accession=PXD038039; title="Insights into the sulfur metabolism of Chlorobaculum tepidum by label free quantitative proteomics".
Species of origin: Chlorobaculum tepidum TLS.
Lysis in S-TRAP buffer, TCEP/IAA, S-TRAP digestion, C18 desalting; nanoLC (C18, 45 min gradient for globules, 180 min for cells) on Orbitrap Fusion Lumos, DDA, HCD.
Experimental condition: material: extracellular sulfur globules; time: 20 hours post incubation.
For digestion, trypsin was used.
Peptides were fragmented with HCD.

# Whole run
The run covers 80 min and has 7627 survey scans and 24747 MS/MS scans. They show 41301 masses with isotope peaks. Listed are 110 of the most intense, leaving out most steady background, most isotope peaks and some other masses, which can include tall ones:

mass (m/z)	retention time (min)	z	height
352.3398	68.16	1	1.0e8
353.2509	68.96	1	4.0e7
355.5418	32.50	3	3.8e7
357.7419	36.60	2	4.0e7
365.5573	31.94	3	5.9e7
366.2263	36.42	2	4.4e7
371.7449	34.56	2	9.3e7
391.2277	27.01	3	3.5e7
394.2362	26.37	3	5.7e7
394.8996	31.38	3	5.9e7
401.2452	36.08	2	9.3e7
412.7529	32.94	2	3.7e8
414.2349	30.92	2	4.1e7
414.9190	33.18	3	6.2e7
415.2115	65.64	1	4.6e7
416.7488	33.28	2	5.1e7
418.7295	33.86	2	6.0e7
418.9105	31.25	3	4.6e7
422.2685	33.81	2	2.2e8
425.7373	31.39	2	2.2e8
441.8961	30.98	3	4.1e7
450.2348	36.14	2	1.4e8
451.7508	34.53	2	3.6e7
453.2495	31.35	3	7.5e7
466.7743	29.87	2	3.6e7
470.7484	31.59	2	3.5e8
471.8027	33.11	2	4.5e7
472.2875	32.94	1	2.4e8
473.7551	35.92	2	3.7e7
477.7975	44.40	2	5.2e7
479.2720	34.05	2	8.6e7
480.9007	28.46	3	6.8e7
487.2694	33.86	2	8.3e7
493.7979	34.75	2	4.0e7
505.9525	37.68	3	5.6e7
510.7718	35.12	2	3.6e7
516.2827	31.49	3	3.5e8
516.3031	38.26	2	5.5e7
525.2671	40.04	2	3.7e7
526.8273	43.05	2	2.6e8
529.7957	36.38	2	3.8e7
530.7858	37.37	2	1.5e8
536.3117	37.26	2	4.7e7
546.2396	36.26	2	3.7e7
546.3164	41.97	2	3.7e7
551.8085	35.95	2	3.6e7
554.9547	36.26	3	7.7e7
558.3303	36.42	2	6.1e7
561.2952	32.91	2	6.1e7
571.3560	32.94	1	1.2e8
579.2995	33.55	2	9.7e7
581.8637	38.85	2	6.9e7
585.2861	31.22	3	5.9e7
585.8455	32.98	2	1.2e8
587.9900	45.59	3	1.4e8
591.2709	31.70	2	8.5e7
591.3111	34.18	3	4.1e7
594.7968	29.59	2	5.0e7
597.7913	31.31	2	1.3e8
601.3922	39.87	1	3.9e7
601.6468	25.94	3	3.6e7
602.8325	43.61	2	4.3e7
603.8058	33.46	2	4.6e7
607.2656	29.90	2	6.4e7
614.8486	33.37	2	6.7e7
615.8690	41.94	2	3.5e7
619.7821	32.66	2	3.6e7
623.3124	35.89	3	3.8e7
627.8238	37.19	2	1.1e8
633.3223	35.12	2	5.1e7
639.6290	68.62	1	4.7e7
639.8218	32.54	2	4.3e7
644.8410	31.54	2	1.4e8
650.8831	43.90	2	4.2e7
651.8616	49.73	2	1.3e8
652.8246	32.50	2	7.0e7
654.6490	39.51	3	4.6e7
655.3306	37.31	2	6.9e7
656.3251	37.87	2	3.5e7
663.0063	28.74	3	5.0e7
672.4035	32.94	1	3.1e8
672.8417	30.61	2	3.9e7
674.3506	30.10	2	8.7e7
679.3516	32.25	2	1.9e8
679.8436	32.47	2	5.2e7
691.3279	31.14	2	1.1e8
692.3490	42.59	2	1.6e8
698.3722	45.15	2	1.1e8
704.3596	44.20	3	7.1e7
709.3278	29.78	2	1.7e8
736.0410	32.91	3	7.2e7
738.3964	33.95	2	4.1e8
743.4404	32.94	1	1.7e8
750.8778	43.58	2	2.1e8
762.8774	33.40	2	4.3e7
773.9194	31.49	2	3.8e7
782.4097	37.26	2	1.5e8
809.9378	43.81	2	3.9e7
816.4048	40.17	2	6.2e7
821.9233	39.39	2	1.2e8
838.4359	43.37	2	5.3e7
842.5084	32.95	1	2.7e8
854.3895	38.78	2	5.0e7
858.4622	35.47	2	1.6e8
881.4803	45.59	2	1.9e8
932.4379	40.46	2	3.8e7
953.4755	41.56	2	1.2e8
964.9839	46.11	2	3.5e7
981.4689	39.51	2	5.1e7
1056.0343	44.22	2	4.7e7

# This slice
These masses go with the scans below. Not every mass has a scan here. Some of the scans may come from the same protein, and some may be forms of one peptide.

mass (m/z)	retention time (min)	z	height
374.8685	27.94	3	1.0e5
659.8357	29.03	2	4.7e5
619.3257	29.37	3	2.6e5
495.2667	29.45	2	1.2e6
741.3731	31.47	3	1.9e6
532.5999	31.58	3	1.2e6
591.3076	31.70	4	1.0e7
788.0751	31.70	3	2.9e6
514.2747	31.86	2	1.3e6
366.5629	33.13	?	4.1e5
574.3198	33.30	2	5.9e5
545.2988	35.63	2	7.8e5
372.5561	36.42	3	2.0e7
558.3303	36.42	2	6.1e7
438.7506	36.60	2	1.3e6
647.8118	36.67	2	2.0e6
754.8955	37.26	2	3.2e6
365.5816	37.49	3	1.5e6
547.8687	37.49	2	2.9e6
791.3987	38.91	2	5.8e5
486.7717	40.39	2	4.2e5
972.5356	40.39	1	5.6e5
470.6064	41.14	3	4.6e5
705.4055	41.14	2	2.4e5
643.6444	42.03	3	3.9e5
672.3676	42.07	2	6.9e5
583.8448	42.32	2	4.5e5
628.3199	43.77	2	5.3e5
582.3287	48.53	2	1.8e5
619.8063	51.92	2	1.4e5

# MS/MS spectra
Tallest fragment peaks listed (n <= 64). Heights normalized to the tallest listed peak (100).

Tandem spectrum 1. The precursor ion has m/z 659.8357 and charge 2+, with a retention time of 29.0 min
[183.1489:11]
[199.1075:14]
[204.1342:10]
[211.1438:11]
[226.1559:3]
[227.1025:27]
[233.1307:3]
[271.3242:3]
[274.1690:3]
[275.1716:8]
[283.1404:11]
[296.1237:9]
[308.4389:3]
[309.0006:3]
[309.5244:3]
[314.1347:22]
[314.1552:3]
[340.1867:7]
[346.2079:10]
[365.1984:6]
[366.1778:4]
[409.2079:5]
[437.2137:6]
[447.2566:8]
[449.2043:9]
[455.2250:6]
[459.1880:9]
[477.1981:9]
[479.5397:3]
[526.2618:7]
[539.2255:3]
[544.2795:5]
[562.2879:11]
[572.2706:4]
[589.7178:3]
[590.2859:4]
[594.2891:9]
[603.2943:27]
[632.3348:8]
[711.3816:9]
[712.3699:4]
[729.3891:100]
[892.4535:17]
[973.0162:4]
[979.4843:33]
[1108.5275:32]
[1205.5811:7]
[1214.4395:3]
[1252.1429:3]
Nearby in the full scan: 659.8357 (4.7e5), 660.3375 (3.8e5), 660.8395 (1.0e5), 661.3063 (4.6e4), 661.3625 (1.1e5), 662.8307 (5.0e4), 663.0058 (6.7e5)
Peptide: LPESYPGQTAAGK - confident
Peak assignments: 183.1489 is a2, 199.1075 is internal PE-CO, 204.1342 is y2, 211.1438 is b2, 227.1025 is internal PE, 275.1716 is y3, 283.1404 is internal PGQ, 296.1237 is internal PES-H2O, 314.1347 is internal PES, 340.1867 is b3, 346.2079 is y4, 365.1984 is y8++, 409.2079 is b4-H2O, 447.2566 is y5, 455.2250 is internal PGQTA, 477.1981 is internal PESY, 526.2618 is internal PGQTAA, 562.2879 is a5, 572.2706 is b5-H2O, 590.2859 is b5, 594.2891 is y12-H2O++, 603.2943 is y12++, 632.3348 is y7, 711.3816 is y8-H2O, 712.3699 is y8-NH3, 729.3891 is y8, 892.4535 is y9, 979.4843 is y10, 1108.5275 is y11, 1205.5811 is y12

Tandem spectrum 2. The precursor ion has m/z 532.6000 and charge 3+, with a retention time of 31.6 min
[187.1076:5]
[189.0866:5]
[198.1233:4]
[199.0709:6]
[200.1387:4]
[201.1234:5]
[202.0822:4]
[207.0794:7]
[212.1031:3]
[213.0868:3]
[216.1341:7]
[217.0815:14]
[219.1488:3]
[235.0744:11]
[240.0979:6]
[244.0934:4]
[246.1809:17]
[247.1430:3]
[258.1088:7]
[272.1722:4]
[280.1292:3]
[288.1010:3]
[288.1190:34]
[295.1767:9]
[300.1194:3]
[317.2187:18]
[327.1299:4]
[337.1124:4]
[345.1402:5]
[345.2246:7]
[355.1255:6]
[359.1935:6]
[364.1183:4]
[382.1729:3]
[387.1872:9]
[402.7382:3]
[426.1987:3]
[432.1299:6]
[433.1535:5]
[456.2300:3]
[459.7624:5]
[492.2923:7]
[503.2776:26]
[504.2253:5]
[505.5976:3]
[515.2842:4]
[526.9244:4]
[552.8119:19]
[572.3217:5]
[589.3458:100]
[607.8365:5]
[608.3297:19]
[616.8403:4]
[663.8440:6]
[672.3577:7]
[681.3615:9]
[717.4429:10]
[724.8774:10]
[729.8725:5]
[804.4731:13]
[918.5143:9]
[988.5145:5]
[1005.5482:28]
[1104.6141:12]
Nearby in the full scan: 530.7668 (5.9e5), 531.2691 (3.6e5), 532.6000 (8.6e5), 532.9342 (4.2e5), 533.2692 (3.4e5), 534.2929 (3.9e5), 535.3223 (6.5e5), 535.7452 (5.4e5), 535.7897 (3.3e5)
Peptide: M[+15.9949]SEQVSNSKPFGLR - confident
Peak assignments: 187.1076 is internal VS, 189.0866 is internal SE-CO, 198.1233 is internal SK-H2O, 199.0709 is internal SE-H2O, 202.0822 is internal SN, 207.0794 is a2, 216.1341 is internal SK, 217.0815 is internal SE, 235.0744 is b2, 240.0979 is internal EQ-H2O, 258.1088 is internal EQ, 295.1767 is y5++, 300.1194 is b3-CH4SO, 327.1299 is internal SEQ-H2O, 345.1402 is internal SEQ, 345.2246 is y3, 364.1183 is b3, 402.7382 is y7++, 459.7624 is y8++, 492.2923 is y4, 503.2776 is y9++, 504.2253 is b9++, 526.9244 is p-NH3+++, 552.8119 is y10++, 572.3217 is y5-NH3, 589.3458 is y5, 607.8365 is y11-H2O++, 608.3297 is y11-NH3++, 616.8403 is y11++, 672.3577 is y12-H2O++, 681.3615 is y12++, 717.4429 is y6, 724.8774 is y13++, 804.4731 is y7, 918.5143 is y8, 988.5145 is y9-NH3, 1005.5482 is y9, 1104.6141 is y10

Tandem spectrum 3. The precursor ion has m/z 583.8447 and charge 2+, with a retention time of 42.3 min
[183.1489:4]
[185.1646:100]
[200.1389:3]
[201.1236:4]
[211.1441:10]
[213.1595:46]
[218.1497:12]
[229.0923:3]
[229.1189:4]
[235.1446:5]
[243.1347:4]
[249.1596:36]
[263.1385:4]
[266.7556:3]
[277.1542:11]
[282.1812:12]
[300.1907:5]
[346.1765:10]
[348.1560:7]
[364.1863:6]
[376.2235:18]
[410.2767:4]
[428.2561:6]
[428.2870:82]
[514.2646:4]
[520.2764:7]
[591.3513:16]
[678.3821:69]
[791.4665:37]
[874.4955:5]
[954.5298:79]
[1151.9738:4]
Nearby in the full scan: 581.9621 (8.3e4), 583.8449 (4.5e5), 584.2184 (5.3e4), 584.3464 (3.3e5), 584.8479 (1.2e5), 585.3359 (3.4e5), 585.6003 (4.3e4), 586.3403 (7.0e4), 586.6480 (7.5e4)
Peptide: LVYISYPLAK - confident
Peak assignments: 183.1489 is internal PL-CO, 185.1646 is a2, 200.1389 is y2-H2O, 201.1236 is y2-NH3, 211.1441 is internal PL, 213.1595 is b2, 218.1497 is y2, 235.1446 is internal VY-CO, 249.1596 is internal YI-CO, 263.1385 is internal VY, 277.1542 is internal YI, 282.1812 is internal PLA, 346.1765 is internal YIS-H2O, 348.1560 is internal SYP, 364.1863 is internal YIS, 376.2235 is b3, 410.2767 is y4-H2O, 428.2870 is y4, 591.3513 is y5, 678.3821 is y6, 791.4665 is y7, 954.5298 is y8

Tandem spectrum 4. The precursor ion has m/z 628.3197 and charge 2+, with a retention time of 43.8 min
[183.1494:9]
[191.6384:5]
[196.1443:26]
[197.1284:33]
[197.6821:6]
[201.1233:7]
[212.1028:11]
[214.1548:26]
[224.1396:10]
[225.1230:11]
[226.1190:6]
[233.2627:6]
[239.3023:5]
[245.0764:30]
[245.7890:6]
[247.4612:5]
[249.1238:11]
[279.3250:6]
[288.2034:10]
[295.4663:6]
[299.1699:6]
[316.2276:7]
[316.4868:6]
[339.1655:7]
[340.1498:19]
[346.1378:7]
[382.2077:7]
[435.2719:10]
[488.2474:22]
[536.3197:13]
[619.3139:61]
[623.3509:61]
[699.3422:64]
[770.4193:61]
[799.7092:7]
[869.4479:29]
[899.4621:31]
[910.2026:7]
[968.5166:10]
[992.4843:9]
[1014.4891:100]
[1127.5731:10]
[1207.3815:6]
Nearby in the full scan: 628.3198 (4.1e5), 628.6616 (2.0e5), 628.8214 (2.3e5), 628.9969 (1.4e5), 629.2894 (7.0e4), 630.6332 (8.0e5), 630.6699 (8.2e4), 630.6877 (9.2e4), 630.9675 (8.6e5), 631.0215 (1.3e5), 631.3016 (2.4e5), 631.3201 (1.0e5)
Peptide: QLDEFSTFIR - confident
Peak assignments: 214.1548 is a2, 224.1396 is b2-H2O, 225.1230 is b2-NH3, 245.0764 is internal DE, 249.1238 is internal TF, 288.2034 is y2, 339.1655 is b3-H2O, 340.1498 is b3-NH3, 435.2719 is y3, 536.3197 is y4, 619.3139 is p-H2O++, 623.3509 is y5, 770.4193 is y6, 899.4621 is y7, 1014.4891 is y8, 1127.5731 is y9

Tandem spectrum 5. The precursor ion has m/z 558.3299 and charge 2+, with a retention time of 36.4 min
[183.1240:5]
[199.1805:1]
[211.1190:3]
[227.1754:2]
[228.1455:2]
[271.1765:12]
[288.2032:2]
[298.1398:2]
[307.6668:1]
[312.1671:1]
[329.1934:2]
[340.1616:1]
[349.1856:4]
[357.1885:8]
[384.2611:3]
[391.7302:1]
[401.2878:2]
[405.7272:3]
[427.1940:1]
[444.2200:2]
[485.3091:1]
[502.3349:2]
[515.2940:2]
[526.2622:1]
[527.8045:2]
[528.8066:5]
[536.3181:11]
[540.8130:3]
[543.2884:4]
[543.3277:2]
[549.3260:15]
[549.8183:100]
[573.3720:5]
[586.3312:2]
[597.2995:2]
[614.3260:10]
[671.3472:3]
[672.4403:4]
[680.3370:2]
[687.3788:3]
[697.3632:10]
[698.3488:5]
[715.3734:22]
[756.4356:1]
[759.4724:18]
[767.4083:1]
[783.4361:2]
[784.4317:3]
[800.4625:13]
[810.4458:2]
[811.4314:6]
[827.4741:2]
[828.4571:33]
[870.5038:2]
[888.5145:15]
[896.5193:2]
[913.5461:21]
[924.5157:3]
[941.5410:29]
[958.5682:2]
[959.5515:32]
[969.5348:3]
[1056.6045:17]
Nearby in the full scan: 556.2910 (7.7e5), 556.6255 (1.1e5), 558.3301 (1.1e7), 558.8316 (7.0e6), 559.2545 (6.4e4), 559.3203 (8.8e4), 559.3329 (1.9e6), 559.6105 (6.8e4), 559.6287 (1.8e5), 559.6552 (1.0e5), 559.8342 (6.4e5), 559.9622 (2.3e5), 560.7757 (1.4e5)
Peptide: RAESVATLLR - confident
Peak assignments: 199.1805 is internal LL-CO, 211.1190 is b2-NH3, 227.1754 is internal LL, 228.1455 is b2, 271.1765 is y2-NH3, 288.2032 is y2, 307.6668 is b6++, 329.1934 is a3, 340.1616 is b3-NH3, 349.1856 is b7-H2O++, 357.1885 is b3, 384.2611 is y3-NH3, 401.2878 is y3, 405.7272 is b8-H2O++, 427.1940 is b4-NH3, 444.2200 is b4, 485.3091 is y4-NH3, 502.3349 is y4, 515.2940 is a5, 526.2622 is b5-NH3, 543.2884 is b5, 549.3260 is p-H2O++, 549.8183 is p-NH3++, 573.3720 is y5, 586.3312 is a6, 597.2995 is b6-NH3, 614.3260 is b6, 672.4403 is y6, 687.3788 is a7, 697.3632 is b7-H2O, 698.3488 is b7-NH3, 715.3734 is b7, 759.4724 is y7, 800.4625 is a8, 810.4458 is b8-H2O, 811.4314 is b8-NH3, 828.4571 is b8, 870.5038 is y8-H2O, 888.5145 is y8, 913.5461 is a9, 924.5157 is b9-NH3, 941.5410 is b9, 959.5515 is y9

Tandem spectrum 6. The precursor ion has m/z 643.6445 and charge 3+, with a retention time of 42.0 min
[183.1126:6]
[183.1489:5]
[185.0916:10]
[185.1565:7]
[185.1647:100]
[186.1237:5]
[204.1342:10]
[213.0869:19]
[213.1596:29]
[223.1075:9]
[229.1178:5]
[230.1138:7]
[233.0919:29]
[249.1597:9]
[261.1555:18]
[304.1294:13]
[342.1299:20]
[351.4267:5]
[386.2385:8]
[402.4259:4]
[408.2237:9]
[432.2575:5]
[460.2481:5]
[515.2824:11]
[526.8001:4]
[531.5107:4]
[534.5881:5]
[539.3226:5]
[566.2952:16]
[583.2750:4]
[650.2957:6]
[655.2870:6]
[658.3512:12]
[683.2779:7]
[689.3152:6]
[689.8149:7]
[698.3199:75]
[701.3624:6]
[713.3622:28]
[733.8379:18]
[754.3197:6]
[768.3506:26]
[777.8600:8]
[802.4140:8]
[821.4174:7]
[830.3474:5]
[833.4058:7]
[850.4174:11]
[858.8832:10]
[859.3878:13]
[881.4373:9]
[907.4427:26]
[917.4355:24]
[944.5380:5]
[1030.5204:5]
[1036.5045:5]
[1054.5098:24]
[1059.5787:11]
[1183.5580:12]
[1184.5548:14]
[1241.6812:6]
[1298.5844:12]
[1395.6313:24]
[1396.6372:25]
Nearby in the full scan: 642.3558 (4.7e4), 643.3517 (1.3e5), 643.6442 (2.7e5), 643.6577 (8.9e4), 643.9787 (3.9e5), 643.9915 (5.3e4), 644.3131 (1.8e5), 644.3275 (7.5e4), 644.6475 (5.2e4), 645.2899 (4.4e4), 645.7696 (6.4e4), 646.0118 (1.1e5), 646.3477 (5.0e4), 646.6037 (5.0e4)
Peptide: VIYSAPDEFGHFGTFGGK - confident
Peak assignments: 185.0916 is internal PD-CO, 185.1647 is a2, 186.1237 is y2-H2O, 204.1342 is y2, 213.0869 is internal PD, 213.1596 is b2, 261.1555 is y3, 342.1299 is internal PDE, 408.2237 is y4, 566.2952 is y6, 583.2750 is y11-H2O++, 683.2779 is internal PDEFGH, 689.3152 is y13-H2O++, 689.8149 is y13-H2O++ iso1, 698.3199 is y13++, 713.3622 is y7, 733.8379 is y14++, 768.3506 is y15-H2O++, 850.4174 is y8, 858.8832 is y16++, 859.3878 is y16++ iso1, 907.4427 is y9, 1036.5045 is y10-H2O, 1054.5098 is y10, 1183.5580 is y11, 1184.5548 is y11 iso1, 1298.5844 is y12, 1395.6313 is y13, 1396.6372 is y13 iso1

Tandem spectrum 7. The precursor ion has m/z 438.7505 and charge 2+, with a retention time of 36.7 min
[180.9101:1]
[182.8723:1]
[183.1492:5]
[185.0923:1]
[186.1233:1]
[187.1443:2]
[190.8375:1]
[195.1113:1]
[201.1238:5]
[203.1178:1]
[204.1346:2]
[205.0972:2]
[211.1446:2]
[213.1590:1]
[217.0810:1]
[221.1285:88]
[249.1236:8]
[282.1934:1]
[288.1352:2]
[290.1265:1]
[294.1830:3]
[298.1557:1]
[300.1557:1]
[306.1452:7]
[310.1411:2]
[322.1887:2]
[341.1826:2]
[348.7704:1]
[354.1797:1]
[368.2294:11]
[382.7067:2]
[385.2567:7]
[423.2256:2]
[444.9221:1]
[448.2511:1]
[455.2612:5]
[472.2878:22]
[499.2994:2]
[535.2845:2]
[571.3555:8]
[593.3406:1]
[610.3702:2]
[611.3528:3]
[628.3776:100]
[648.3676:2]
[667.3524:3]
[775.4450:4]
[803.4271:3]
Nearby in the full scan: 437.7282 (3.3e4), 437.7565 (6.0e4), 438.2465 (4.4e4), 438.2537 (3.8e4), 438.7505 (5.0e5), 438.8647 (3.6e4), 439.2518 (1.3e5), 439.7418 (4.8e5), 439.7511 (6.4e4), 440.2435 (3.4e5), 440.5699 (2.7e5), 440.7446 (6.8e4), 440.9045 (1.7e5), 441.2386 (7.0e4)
Peptide: unassigned

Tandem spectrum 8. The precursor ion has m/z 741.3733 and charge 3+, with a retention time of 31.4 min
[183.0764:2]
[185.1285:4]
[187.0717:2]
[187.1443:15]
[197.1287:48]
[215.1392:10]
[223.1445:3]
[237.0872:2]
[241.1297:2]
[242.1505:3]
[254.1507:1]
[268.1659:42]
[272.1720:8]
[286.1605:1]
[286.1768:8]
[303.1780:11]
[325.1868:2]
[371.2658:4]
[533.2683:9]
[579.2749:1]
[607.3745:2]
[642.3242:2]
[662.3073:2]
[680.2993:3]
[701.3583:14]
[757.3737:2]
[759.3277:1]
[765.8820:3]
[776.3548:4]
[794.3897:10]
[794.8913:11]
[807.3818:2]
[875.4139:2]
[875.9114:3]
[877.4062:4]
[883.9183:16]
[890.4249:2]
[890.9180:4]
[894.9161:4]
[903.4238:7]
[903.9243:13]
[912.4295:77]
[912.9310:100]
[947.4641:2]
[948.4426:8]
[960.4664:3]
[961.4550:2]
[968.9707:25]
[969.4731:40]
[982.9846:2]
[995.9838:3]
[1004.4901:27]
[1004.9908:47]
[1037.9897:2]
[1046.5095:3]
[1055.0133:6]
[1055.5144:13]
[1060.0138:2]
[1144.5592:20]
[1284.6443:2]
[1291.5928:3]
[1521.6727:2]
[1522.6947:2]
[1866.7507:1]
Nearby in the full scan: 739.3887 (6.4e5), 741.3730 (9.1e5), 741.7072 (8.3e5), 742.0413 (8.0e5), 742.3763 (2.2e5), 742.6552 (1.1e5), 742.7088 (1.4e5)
Peptide: no peptide assigned

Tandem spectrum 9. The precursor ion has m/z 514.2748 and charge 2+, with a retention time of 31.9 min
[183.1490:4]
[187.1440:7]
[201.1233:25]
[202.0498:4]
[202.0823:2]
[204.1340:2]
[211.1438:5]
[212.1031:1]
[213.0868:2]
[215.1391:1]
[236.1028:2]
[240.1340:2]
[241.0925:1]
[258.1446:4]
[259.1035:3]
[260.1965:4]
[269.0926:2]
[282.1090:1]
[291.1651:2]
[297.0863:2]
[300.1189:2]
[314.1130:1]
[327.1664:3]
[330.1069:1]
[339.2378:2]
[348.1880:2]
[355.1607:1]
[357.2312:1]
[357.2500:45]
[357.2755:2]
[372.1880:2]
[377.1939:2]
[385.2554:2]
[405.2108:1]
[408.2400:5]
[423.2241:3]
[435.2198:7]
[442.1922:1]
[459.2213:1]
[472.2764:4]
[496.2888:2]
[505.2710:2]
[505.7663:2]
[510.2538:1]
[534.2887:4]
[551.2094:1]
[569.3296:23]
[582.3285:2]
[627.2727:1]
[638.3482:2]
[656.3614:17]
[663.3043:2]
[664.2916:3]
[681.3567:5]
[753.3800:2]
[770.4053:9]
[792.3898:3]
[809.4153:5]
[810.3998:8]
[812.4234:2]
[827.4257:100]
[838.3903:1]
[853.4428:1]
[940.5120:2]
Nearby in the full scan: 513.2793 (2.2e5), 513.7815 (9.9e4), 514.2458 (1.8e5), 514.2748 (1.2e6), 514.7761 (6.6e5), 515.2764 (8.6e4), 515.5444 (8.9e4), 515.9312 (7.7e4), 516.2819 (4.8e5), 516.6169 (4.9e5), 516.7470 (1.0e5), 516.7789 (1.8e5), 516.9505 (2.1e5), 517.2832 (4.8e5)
Peptide: SLGNSPDPLK - confident
Peak assignments: 183.1490 is internal PL-CO, 201.1233 is b2, 202.0823 is internal NS, 211.1438 is internal PL, 213.0868 is internal PD, 240.1340 is b3-H2O, 241.0925 is internal GNS-H2O, 258.1446 is b3, 259.1035 is internal GNS, 260.1965 is y2, 282.1090 is internal SPD-H2O, 300.1189 is internal SPD, 339.2378 is y3-H2O, 355.1607 is b4-NH3, 357.2500 is y3, 372.1880 is b4, 377.1939 is y7-NH3++, 405.2108 is y8-H2O++, 423.2241 is internal PDPL, 442.1922 is b5-NH3, 459.2213 is b5, 472.2764 is y4, 505.2710 is p-H2O++, 505.7663 is p-NH3++, 569.3296 is y5, 638.3482 is y6-H2O, 656.3614 is y6, 753.3800 is y7-NH3, 770.4053 is y7, 809.4153 is y8-H2O, 810.3998 is y8-NH3, 827.4257 is y8, 940.5120 is y9

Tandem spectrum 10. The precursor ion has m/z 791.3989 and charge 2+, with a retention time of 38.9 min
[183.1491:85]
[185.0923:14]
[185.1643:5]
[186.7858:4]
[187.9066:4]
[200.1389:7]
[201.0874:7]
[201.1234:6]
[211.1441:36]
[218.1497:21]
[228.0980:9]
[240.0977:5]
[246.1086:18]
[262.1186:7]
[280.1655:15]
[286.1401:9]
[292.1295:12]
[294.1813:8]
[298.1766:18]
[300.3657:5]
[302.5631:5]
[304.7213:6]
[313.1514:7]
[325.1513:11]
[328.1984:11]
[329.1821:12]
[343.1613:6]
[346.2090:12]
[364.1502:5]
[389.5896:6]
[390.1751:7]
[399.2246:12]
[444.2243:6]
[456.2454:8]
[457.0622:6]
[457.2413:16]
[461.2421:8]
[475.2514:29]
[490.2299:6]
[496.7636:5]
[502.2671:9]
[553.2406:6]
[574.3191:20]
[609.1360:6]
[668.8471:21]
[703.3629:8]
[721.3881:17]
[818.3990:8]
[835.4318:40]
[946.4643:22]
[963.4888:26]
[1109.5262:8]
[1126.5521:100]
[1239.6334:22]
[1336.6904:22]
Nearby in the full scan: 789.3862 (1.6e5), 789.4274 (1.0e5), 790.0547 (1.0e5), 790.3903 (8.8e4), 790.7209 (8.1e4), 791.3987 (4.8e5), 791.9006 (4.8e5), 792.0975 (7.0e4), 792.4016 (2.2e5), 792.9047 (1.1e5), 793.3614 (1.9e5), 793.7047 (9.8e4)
Peptide: SASPIYQNFVEQAK - confident
Peak assignments: 183.1491 is internal PI-CO, 185.0923 is internal SP, 200.1389 is y2-H2O, 201.1234 is y2-NH3, 211.1441 is internal PI, 218.1497 is y2, 228.0980 is b3-H2O, 246.1086 is b3, 262.1186 is internal NF, 280.1655 is internal SPI-H2O, 292.1295 is internal YQ, 298.1766 is internal SPI, 325.1513 is b4-H2O, 328.1984 is y3-H2O, 329.1821 is y3-NH3, 343.1613 is b4, 346.2090 is y3, 390.1751 is internal QNF, 456.2454 is b5, 457.2413 is y4-H2O, 461.2421 is internal SPIY, 475.2514 is y4, 490.2299 is internal NFVE, 502.2671 is internal PIYQ, 553.2406 is internal YQNF, 574.3191 is y5, 668.8471 is y11++, 703.3629 is y12-H2O++, 721.3881 is y6, 818.3990 is y7-NH3, 835.4318 is y7, 946.4643 is y8-NH3, 963.4888 is y8, 1109.5262 is y9-NH3, 1126.5521 is y9, 1239.6334 is y10, 1336.6904 is y11

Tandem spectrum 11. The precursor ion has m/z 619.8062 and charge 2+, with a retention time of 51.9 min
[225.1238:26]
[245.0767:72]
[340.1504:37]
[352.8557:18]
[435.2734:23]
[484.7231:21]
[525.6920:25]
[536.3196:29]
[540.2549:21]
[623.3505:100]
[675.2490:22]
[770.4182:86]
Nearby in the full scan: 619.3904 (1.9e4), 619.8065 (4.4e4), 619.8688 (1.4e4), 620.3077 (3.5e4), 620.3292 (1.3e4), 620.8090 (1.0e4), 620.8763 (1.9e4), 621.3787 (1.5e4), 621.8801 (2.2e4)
Against scan 4, the neutral mass is about 17.03 Da lighter. The peaks in common include that scan's y3, y4, y5 and y6.
Peptide: [-17.0265]-QLDEFSTFIR - confident
Peak assignments: 225.1238 is b2, 245.0767 is internal DE, 340.1504 is b3, 435.2734 is y3, 536.3196 is y4, 623.3505 is y5, 770.4182 is y6

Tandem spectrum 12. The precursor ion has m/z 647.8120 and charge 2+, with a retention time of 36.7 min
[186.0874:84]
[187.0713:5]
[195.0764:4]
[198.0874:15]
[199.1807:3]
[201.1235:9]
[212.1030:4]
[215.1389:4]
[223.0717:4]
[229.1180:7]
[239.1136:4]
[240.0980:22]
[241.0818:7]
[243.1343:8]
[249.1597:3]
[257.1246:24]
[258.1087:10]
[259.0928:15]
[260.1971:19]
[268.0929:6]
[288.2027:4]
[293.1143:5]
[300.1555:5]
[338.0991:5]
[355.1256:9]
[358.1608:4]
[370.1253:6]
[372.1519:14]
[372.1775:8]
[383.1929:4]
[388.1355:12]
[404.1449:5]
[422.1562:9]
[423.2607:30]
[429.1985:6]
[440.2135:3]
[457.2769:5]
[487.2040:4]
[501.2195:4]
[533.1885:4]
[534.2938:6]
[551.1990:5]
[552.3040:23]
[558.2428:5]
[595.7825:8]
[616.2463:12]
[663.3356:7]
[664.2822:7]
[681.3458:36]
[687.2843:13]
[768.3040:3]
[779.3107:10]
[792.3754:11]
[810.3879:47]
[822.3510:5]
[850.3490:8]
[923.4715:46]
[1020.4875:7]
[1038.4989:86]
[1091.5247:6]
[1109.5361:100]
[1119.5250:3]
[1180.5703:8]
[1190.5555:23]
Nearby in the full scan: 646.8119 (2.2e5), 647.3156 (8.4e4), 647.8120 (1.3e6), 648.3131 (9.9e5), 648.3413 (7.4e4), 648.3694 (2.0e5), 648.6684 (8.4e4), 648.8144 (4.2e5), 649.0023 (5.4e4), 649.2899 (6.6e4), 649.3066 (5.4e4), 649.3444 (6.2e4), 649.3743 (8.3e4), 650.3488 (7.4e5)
Peptide: NAADLEEEYLK - confident
Peak assignments: 186.0874 is b2, 187.0713 is internal AD, 201.1235 is internal DL-CO, 215.1389 is internal LE-CO, 229.1180 is internal DL, 239.1136 is b3-H2O, 240.0980 is b3-NH3, 241.0818 is internal EE-H2O, 243.1343 is internal LE, 257.1246 is b3, 258.1087 is internal AAD, 259.0928 is internal EE, 260.1971 is y2, 293.1143 is internal EY, 300.1555 is internal ADL, 355.1256 is b4-NH3, 358.1608 is internal DLE, 370.1253 is internal EEE-H2O, 372.1519 is b4, 372.1775 is internal LEE, 388.1355 is internal EEE, 404.1449 is internal EEY-H2O, 422.1562 is internal EEY, 423.2607 is y3, 429.1985 is internal ADLE, 487.2040 is internal DLEE, 501.2195 is internal LEEE, 534.2938 is y4-H2O, 551.1990 is internal EEEY, 552.3040 is y4, 663.3356 is y5-H2O, 681.3458 is y5, 792.3754 is y6-H2O, 810.3879 is y6, 923.4715 is y7, 1020.4875 is y8-H2O, 1038.4989 is y8, 1091.5247 is y9-H2O, 1109.5361 is y9, 1180.5703 is y10

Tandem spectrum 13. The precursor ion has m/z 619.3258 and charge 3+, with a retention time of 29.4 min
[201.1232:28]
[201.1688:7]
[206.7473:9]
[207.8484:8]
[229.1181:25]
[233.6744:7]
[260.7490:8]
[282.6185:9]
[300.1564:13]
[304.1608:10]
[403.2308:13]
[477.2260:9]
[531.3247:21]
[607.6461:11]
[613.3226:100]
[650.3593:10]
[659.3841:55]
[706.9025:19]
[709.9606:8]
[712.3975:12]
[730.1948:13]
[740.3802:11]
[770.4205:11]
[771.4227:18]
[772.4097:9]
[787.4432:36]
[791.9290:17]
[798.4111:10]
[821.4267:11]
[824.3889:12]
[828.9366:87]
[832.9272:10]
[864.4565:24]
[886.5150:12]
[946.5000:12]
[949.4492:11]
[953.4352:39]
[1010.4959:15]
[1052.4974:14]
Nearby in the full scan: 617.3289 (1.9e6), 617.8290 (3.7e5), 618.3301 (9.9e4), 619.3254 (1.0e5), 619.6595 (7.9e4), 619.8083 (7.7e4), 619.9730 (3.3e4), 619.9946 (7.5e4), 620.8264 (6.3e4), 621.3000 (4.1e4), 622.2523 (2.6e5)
Peptide: QADEIRQEVQGAKVER - confident
Peak assignments: 201.1232 is internal EV-CO, 229.1181 is internal EV, 304.1608 is y2, 403.2308 is y3, 531.3247 is y4, 613.3226 is p-H2O+++, 650.3593 is y11++, 659.3841 is y6, 706.9025 is y12++, 770.4205 is y7-NH3, 771.4227 is y13++, 787.4432 is y7, 824.3889 is b7-NH3, 828.9366 is y14++, 864.4565 is y15++, 886.5150 is y8, 953.4352 is b8-NH3, 1052.4974 is b9-NH3

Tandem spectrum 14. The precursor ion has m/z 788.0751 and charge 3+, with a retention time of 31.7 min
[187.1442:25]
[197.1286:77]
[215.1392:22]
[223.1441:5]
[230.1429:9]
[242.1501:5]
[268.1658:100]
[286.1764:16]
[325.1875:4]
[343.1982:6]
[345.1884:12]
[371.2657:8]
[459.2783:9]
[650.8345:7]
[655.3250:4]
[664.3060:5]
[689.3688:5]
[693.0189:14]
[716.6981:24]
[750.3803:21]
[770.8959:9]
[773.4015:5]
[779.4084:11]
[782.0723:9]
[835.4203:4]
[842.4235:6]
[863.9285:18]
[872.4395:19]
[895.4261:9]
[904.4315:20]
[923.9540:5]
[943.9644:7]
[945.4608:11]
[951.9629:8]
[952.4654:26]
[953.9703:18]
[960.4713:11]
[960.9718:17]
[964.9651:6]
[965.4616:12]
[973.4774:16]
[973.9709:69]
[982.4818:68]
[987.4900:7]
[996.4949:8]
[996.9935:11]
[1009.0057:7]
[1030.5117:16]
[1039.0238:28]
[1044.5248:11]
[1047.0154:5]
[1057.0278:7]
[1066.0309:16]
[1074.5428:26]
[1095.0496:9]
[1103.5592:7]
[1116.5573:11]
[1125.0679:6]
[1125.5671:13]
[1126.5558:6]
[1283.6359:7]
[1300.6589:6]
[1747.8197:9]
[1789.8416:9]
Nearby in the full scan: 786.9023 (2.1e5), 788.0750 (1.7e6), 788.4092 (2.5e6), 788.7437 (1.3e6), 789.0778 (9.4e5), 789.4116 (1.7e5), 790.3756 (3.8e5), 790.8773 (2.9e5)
Peptide: LTAIGYGETRPVATNETEAGRR - fairly confident
Peak assignments: 187.1442 is a2, 197.1286 is b2-H2O, 215.1392 is b2, 230.1429 is y4++, 242.1501 is internal AIG, 268.1658 is b3-H2O, 286.1764 is b3, 343.1982 is internal TAIG, 345.1884 is y6++, 459.2783 is y4, 650.8345 is y12++, 689.3688 is y6, 693.0189 is y19+++, 716.6981 is y20+++, 750.3803 is y21+++, 770.8959 is y14-NH3++, 779.4084 is y14++, 782.0723 is p-H2O+++, 835.4203 is y15-NH3++, 863.9285 is y16-NH3++, 872.4395 is y16++, 943.9644 is b18-NH3++, 945.4608 is y17-NH3++, 952.4654 is b18++, 953.9703 is y17++, 973.4774 is y18-H2O++, 973.9709 is y18-NH3++, 982.4818 is y18++, 1030.5117 is y19-NH3++, 1039.0238 is y19++, 1066.0309 is y20-NH3++, 1074.5428 is y20++, 1116.5573 is y21-NH3++, 1125.0679 is y21++, 1125.5671 is y21++ iso1, 1283.6359 is y12-NH3, 1300.6589 is y12

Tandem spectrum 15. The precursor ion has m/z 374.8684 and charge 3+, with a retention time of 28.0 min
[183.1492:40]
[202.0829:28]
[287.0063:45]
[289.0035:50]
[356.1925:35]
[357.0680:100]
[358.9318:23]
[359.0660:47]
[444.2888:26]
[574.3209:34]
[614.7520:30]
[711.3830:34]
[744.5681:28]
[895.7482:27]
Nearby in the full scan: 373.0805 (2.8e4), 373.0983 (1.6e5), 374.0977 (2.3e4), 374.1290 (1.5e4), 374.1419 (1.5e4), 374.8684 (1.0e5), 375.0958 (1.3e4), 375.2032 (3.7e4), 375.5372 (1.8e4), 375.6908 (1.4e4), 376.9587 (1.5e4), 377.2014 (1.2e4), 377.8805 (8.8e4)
Peptide: SNPIHGADLAK - fairly confident
Peak assignments: 202.0829 is b2, 356.1925 is y7++, 574.3209 is y6, 711.3830 is y7

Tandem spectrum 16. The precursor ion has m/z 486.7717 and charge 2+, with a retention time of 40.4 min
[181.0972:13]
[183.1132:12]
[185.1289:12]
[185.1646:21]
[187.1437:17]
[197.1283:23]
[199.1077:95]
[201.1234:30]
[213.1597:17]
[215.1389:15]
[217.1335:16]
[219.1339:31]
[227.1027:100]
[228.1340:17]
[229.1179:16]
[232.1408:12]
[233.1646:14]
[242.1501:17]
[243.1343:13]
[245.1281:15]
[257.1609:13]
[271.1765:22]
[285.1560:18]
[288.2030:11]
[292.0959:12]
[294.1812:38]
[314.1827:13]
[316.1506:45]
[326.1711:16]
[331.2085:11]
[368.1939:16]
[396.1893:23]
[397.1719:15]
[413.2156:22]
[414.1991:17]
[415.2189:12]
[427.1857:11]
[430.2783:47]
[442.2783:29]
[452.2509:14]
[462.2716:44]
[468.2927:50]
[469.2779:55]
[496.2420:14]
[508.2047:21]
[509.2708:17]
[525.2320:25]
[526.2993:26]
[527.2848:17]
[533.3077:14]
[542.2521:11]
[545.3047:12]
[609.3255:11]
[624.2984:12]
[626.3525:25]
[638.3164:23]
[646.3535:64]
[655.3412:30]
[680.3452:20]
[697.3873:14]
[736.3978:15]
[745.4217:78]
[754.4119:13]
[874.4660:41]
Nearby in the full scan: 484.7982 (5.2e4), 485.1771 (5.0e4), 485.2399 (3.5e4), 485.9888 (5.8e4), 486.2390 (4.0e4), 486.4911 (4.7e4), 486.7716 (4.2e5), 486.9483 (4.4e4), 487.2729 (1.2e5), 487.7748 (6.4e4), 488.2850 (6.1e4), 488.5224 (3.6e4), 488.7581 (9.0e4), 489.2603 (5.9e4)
Peptide: LQGNLEVLS - confident
Peak assignments: 201.1234 is y2-H2O, 219.1339 is y2, 242.1501 is b2, 271.1765 is a3, 396.1893 is b4-NH3, 413.2156 is b4, 509.2708 is b5-NH3, 526.2993 is b5, 638.3164 is b6-NH3, 655.3412 is b6, 736.3978 is b7-H2O, 754.4119 is b7

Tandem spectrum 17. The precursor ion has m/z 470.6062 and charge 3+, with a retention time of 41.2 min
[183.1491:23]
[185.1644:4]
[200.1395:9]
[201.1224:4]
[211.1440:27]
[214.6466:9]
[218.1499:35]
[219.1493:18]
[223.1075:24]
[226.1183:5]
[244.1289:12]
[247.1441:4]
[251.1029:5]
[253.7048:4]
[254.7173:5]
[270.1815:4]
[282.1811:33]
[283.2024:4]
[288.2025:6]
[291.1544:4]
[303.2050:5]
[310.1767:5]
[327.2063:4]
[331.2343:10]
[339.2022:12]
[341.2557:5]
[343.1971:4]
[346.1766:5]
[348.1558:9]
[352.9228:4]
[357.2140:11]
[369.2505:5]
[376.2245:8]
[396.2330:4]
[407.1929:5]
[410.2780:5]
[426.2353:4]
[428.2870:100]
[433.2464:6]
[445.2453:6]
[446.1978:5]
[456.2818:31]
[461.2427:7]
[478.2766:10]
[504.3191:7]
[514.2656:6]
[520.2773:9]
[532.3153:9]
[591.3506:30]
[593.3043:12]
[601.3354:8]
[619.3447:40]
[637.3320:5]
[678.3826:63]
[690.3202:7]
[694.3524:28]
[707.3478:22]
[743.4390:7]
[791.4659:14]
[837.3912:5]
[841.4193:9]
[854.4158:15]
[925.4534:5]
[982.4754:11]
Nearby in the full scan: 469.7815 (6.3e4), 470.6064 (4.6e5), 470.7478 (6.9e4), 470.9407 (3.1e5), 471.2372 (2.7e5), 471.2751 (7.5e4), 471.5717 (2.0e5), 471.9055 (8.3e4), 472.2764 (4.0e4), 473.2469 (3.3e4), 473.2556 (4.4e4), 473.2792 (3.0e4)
Compared with scan 3, the neutral mass is about 243.12 Da heavier. Shared peaks include scan 3's y2, y4, y5, y6 and y7. Moved by the same mass: that scan's b2 to 456.2818 (b4 here), b3 to 619.3447 (b5 here).
Peptide: DKLVYISYPLAK - confident
Peak assignments: 183.1491 is internal PL-CO, 200.1395 is y2-H2O, 201.1224 is y2-NH3, 211.1440 is internal PL, 214.6466 is y4++, 218.1499 is y2, 223.1075 is internal SY-CO, 226.1183 is b2-H2O, 244.1289 is b2, 251.1029 is internal SY, 282.1811 is internal PLA, 310.1767 is b5++, 331.2343 is y3, 339.2022 is b3-H2O, 341.2557 is internal KLV, 348.1558 is internal SYP, 357.2140 is b3, 376.2245 is internal LVY, 396.2330 is y7++, 410.2780 is y4-H2O, 428.2870 is y4, 445.2453 is internal YPLA, 456.2818 is b4, 461.2427 is internal ISYP, 504.3191 is internal KLVY, 591.3506 is y5, 601.3354 is b5-H2O, 619.3447 is b5, 678.3826 is y6, 791.4659 is y7

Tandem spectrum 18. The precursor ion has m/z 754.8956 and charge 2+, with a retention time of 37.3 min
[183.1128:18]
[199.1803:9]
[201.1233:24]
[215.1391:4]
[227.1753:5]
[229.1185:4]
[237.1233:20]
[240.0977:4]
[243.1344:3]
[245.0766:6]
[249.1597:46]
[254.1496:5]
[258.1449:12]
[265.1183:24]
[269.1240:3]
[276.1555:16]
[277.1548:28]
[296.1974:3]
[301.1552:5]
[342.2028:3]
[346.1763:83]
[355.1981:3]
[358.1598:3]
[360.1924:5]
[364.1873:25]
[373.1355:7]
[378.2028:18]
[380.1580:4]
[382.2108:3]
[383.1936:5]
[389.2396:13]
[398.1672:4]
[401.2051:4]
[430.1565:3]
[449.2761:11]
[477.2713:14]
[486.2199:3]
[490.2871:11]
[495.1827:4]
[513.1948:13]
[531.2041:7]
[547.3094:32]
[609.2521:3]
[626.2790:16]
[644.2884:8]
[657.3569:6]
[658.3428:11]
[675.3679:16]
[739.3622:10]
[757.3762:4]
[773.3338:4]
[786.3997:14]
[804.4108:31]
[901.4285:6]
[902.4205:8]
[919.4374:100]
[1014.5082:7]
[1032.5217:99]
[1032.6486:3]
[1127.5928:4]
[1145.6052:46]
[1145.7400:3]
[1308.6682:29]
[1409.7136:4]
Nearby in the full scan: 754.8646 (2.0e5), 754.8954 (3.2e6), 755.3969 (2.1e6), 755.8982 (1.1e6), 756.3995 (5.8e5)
Peptide: VTYLIDEQGTIEK - confident
Peak assignments: 183.1128 is b2-H2O, 199.1803 is internal LI-CO, 201.1233 is b2, 215.1391 is internal TI, 227.1753 is internal LI, 229.1185 is internal ID, 237.1233 is internal TY-CO, 243.1344 is internal IE, 245.0766 is internal DE, 249.1597 is internal YL-CO, 258.1449 is y2-H2O, 265.1183 is internal TY, 276.1555 is y2, 277.1548 is internal YL, 342.2028 is internal LID, 346.1763 is b3-H2O, 358.1598 is internal IDE, 360.1924 is internal TYL-H2O, 364.1873 is b3, 373.1355 is internal DEQ, 378.2028 is internal TYL, 389.2396 is y3, 401.2051 is internal GTIE, 430.1565 is internal DEQG, 449.2761 is a4, 477.2713 is b4, 486.2199 is internal IDEQ, 490.2871 is y4, 547.3094 is y5, 657.3569 is y6-H2O, 658.3428 is y6-NH3, 675.3679 is y6, 786.3997 is y7-H2O, 804.4108 is y7, 901.4285 is y8-H2O, 919.4374 is y8, 1014.5082 is y9-H2O, 1032.5217 is y9, 1127.5928 is y10-H2O, 1145.6052 is y10, 1308.6682 is y11, 1409.7136 is y12

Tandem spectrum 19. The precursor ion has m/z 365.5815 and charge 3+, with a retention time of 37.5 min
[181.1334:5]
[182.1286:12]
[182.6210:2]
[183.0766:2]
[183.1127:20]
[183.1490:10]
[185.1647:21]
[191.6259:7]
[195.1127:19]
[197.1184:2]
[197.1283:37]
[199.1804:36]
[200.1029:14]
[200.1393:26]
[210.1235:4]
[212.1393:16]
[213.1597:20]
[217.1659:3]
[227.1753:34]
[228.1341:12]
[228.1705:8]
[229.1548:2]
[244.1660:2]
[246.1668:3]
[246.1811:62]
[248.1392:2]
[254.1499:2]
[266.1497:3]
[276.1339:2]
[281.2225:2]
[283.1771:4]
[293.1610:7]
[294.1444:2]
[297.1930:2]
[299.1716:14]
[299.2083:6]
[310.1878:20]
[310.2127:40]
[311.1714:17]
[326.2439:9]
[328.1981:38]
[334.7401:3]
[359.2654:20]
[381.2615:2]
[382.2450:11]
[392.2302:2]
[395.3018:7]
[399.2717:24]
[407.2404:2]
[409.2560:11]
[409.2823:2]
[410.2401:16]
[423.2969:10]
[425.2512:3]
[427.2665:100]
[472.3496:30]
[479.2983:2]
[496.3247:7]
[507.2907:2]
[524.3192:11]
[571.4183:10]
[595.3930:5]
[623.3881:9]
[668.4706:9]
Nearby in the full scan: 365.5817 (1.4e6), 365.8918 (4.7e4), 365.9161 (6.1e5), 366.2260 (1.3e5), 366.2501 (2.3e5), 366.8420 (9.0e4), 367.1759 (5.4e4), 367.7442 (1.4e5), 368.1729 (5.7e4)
Peptide: KAQVPVLIVK - confident
Peak assignments: 182.1286 is b2-H2O, 183.1127 is b2-NH3, 185.1647 is internal VL-CO, 197.1283 is internal VP, 199.1804 is internal LI-CO, 200.1029 is internal AQ, 200.1393 is b2, 213.1597 is internal VL, 227.1753 is internal LI, 228.1341 is internal QV, 228.1705 is y2-H2O, 229.1548 is y2-NH3, 246.1811 is y2, 254.1499 is b5-NH3++, 299.1716 is internal AQV, 310.1878 is b3-H2O, 310.2127 is internal PVL, 311.1714 is b3-NH3, 326.2439 is internal VLI, 328.1981 is b3, 334.7401 is y6++, 359.2654 is y3, 399.2717 is a4, 409.2560 is b4-H2O, 409.2823 is internal VPVL, 410.2401 is b4-NH3, 423.2969 is internal PVLI, 427.2665 is b4, 472.3496 is y4, 496.3247 is a5, 507.2907 is b5-NH3, 524.3192 is b5, 571.4183 is y5, 595.3930 is a6, 623.3881 is b6, 668.4706 is y6

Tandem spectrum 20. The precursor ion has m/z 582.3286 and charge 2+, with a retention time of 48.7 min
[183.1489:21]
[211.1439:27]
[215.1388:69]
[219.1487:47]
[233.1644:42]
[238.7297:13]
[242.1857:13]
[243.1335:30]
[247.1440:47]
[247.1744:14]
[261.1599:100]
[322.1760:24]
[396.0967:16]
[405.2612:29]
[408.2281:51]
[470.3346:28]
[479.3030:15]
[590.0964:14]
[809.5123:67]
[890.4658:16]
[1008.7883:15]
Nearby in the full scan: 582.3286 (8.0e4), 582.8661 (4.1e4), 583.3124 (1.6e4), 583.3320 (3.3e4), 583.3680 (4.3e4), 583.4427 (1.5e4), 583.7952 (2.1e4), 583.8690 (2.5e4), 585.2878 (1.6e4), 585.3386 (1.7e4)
Peptide: unassigned

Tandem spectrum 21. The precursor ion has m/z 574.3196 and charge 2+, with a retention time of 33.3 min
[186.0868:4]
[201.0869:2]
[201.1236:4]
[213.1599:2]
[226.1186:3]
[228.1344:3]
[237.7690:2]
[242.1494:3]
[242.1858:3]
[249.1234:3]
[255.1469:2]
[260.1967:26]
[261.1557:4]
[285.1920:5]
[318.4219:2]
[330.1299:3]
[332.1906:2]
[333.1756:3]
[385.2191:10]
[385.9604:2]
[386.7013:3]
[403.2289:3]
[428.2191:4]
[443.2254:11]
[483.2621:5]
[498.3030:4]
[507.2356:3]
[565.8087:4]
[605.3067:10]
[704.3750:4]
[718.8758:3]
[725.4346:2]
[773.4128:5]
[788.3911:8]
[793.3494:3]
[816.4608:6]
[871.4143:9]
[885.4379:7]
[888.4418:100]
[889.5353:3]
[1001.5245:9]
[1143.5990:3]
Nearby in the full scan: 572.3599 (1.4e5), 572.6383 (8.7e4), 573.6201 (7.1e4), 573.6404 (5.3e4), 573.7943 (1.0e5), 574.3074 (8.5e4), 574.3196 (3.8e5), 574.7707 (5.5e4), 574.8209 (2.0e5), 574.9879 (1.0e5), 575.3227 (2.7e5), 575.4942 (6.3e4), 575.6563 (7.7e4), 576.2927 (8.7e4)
Peptide: RLDISTSDIK - confident
Peak assignments: 201.1236 is internal IS, 242.1858 is y2-H2O, 260.1967 is y2, 385.2191 is b3, 498.3030 is b4, 565.8087 is p-NH3++, 773.4128 is b7, 871.4143 is b8-NH3, 888.4418 is b8, 1001.5245 is b9

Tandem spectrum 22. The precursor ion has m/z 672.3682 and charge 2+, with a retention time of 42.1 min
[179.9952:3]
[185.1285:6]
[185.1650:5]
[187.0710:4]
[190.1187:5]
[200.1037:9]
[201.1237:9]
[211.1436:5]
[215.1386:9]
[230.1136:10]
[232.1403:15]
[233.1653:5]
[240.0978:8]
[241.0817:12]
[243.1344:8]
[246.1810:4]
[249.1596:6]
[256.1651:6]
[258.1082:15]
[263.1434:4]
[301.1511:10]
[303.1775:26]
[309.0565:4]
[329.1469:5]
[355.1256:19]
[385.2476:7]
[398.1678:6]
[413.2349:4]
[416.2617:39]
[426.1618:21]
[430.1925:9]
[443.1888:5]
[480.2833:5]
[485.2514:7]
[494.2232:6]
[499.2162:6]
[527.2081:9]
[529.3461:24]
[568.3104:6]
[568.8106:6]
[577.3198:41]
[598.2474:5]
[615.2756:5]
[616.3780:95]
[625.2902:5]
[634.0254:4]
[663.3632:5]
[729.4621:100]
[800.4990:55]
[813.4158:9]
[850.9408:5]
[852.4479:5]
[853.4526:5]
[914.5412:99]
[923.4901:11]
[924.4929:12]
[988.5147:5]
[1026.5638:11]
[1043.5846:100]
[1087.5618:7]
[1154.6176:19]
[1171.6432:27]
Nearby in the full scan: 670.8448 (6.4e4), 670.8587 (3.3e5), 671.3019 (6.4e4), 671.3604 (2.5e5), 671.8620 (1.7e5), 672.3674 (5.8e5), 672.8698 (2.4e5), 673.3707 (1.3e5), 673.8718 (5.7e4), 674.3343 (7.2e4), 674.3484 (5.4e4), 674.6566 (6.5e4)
Peptide: TAQENALSILAGR - confident
Peak assignments: 185.1285 is internal AL, 200.1037 is internal AQ, 201.1237 is internal LS, 230.1136 is internal QE-CO, 232.1403 is y2, 240.0978 is internal QE-H2O, 258.1082 is internal QE, 301.1511 is b3, 303.1775 is y3, 329.1469 is internal AQE, 385.2476 is internal ALSI, 416.2617 is y4, 430.1925 is b4, 443.1888 is internal AQEN, 527.2081 is b5-NH3, 529.3461 is y5, 577.3198 is y11-H2O++, 598.2474 is b6-NH3, 615.2756 is b6, 616.3780 is y6, 663.3632 is p-H2O++, 729.4621 is y7, 800.4990 is y8, 914.5412 is y9, 1026.5638 is y10-NH3, 1043.5846 is y10, 1154.6176 is y11-NH3, 1171.6432 is y11

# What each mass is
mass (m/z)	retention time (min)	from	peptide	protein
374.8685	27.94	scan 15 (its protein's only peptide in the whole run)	SNPIHGADLAK	Divinyl chlorophyllide a 8-vinyl-reductase, chloroplastic (Q8KDQ0) (rests on one peptide)
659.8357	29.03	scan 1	LPESYPGQTAAGK	Multidrug resistance protein, FusA/NodT family (Q8KCX1)
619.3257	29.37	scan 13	QADEIRQEVQGAKVER	OmpA family protein (Q8KCR0)
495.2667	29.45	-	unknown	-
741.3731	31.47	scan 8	unknown	-
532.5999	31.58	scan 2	M[+15.9949]SEQVSNSKPFGLR	site-specific DNA-methyltransferase (adenine-specific) (Q8KD94)
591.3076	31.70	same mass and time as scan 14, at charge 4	LTAIGYGETRPVATNETEAGRR	OmpA family protein (Q8KCR0)
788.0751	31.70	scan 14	LTAIGYGETRPVATNETEAGRR	OmpA family protein (Q8KCR0)
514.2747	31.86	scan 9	SLGNSPDPLK	valS
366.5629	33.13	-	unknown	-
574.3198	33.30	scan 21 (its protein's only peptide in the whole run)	RLDISTSDIK	bchC (rests on one peptide)
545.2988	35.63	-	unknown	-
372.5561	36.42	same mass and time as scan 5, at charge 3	RAESVATLLR	OmpA family protein (Q8KCR0)
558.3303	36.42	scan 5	RAESVATLLR	OmpA family protein (Q8KCR0)
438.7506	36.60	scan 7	unknown	-
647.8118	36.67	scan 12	NAADLEEEYLK	trpB-1
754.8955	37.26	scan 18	VTYLIDEQGTIEK	bcp-1
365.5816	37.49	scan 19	KAQVPVLIVK	Universal stress protein family (Q8KE92)
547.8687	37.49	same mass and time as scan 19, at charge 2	KAQVPVLIVK	Universal stress protein family (Q8KE92)
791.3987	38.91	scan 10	SASPIYQNFVEQAK	site-specific DNA-methyltransferase (adenine-specific) (Q8KD94)
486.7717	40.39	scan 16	LQGNLEVLS	valS
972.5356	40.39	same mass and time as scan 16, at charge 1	LQGNLEVLS	valS
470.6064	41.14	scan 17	DKLVYISYPLAK	valS
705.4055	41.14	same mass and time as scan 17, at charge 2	DKLVYISYPLAK	valS
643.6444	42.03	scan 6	VIYSAPDEFGHFGTFGGK	trpB-1
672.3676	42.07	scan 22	TAQENALSILAGR	Multidrug resistance protein, FusA/NodT family (Q8KCX1)
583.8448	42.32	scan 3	LVYISYPLAK	valS
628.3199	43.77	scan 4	QLDEFSTFIR	site-specific DNA-methyltransferase (adenine-specific) (Q8KD94)
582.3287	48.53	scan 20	unknown	-
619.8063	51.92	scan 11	[-17.0265]-QLDEFSTFIR	site-specific DNA-methyltransferase (adenine-specific) (Q8KD94)

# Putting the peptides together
- Scans 1 and 22: 2 peptides of Multidrug resistance protein, FusA/NodT family (CT1286, Q8KCX1). These scans cover residues 41-53 and 249-261 of its 475 residues.
- Scans 2, 4, 10 and 11: 3 peptides of site-specific DNA-methyltransferase (adenine-specific) (CT1160, Q8KD94). These scans cover residues 220-233, 319-328 and 347-360 of its 524 residues.
- Scans 3, 9, 16 and 17: 4 peptides of Valine--tRNA ligase (valS, Q8KC74). These scans cover residues 207-218, 540-549 and 893-901 of its 901 residues.
- Scans 5, 13 and 14: 3 peptides of OmpA family protein (CT1353, Q8KCR0). These scans cover residues 84-99, 166-175 and 184-205 of its 231 residues.
- Scans 6 and 12: 2 peptides of Tryptophan synthase beta chain (trpB-1, Q8KF11). These scans cover residues 5-22 and 31-41 of its 400 residues.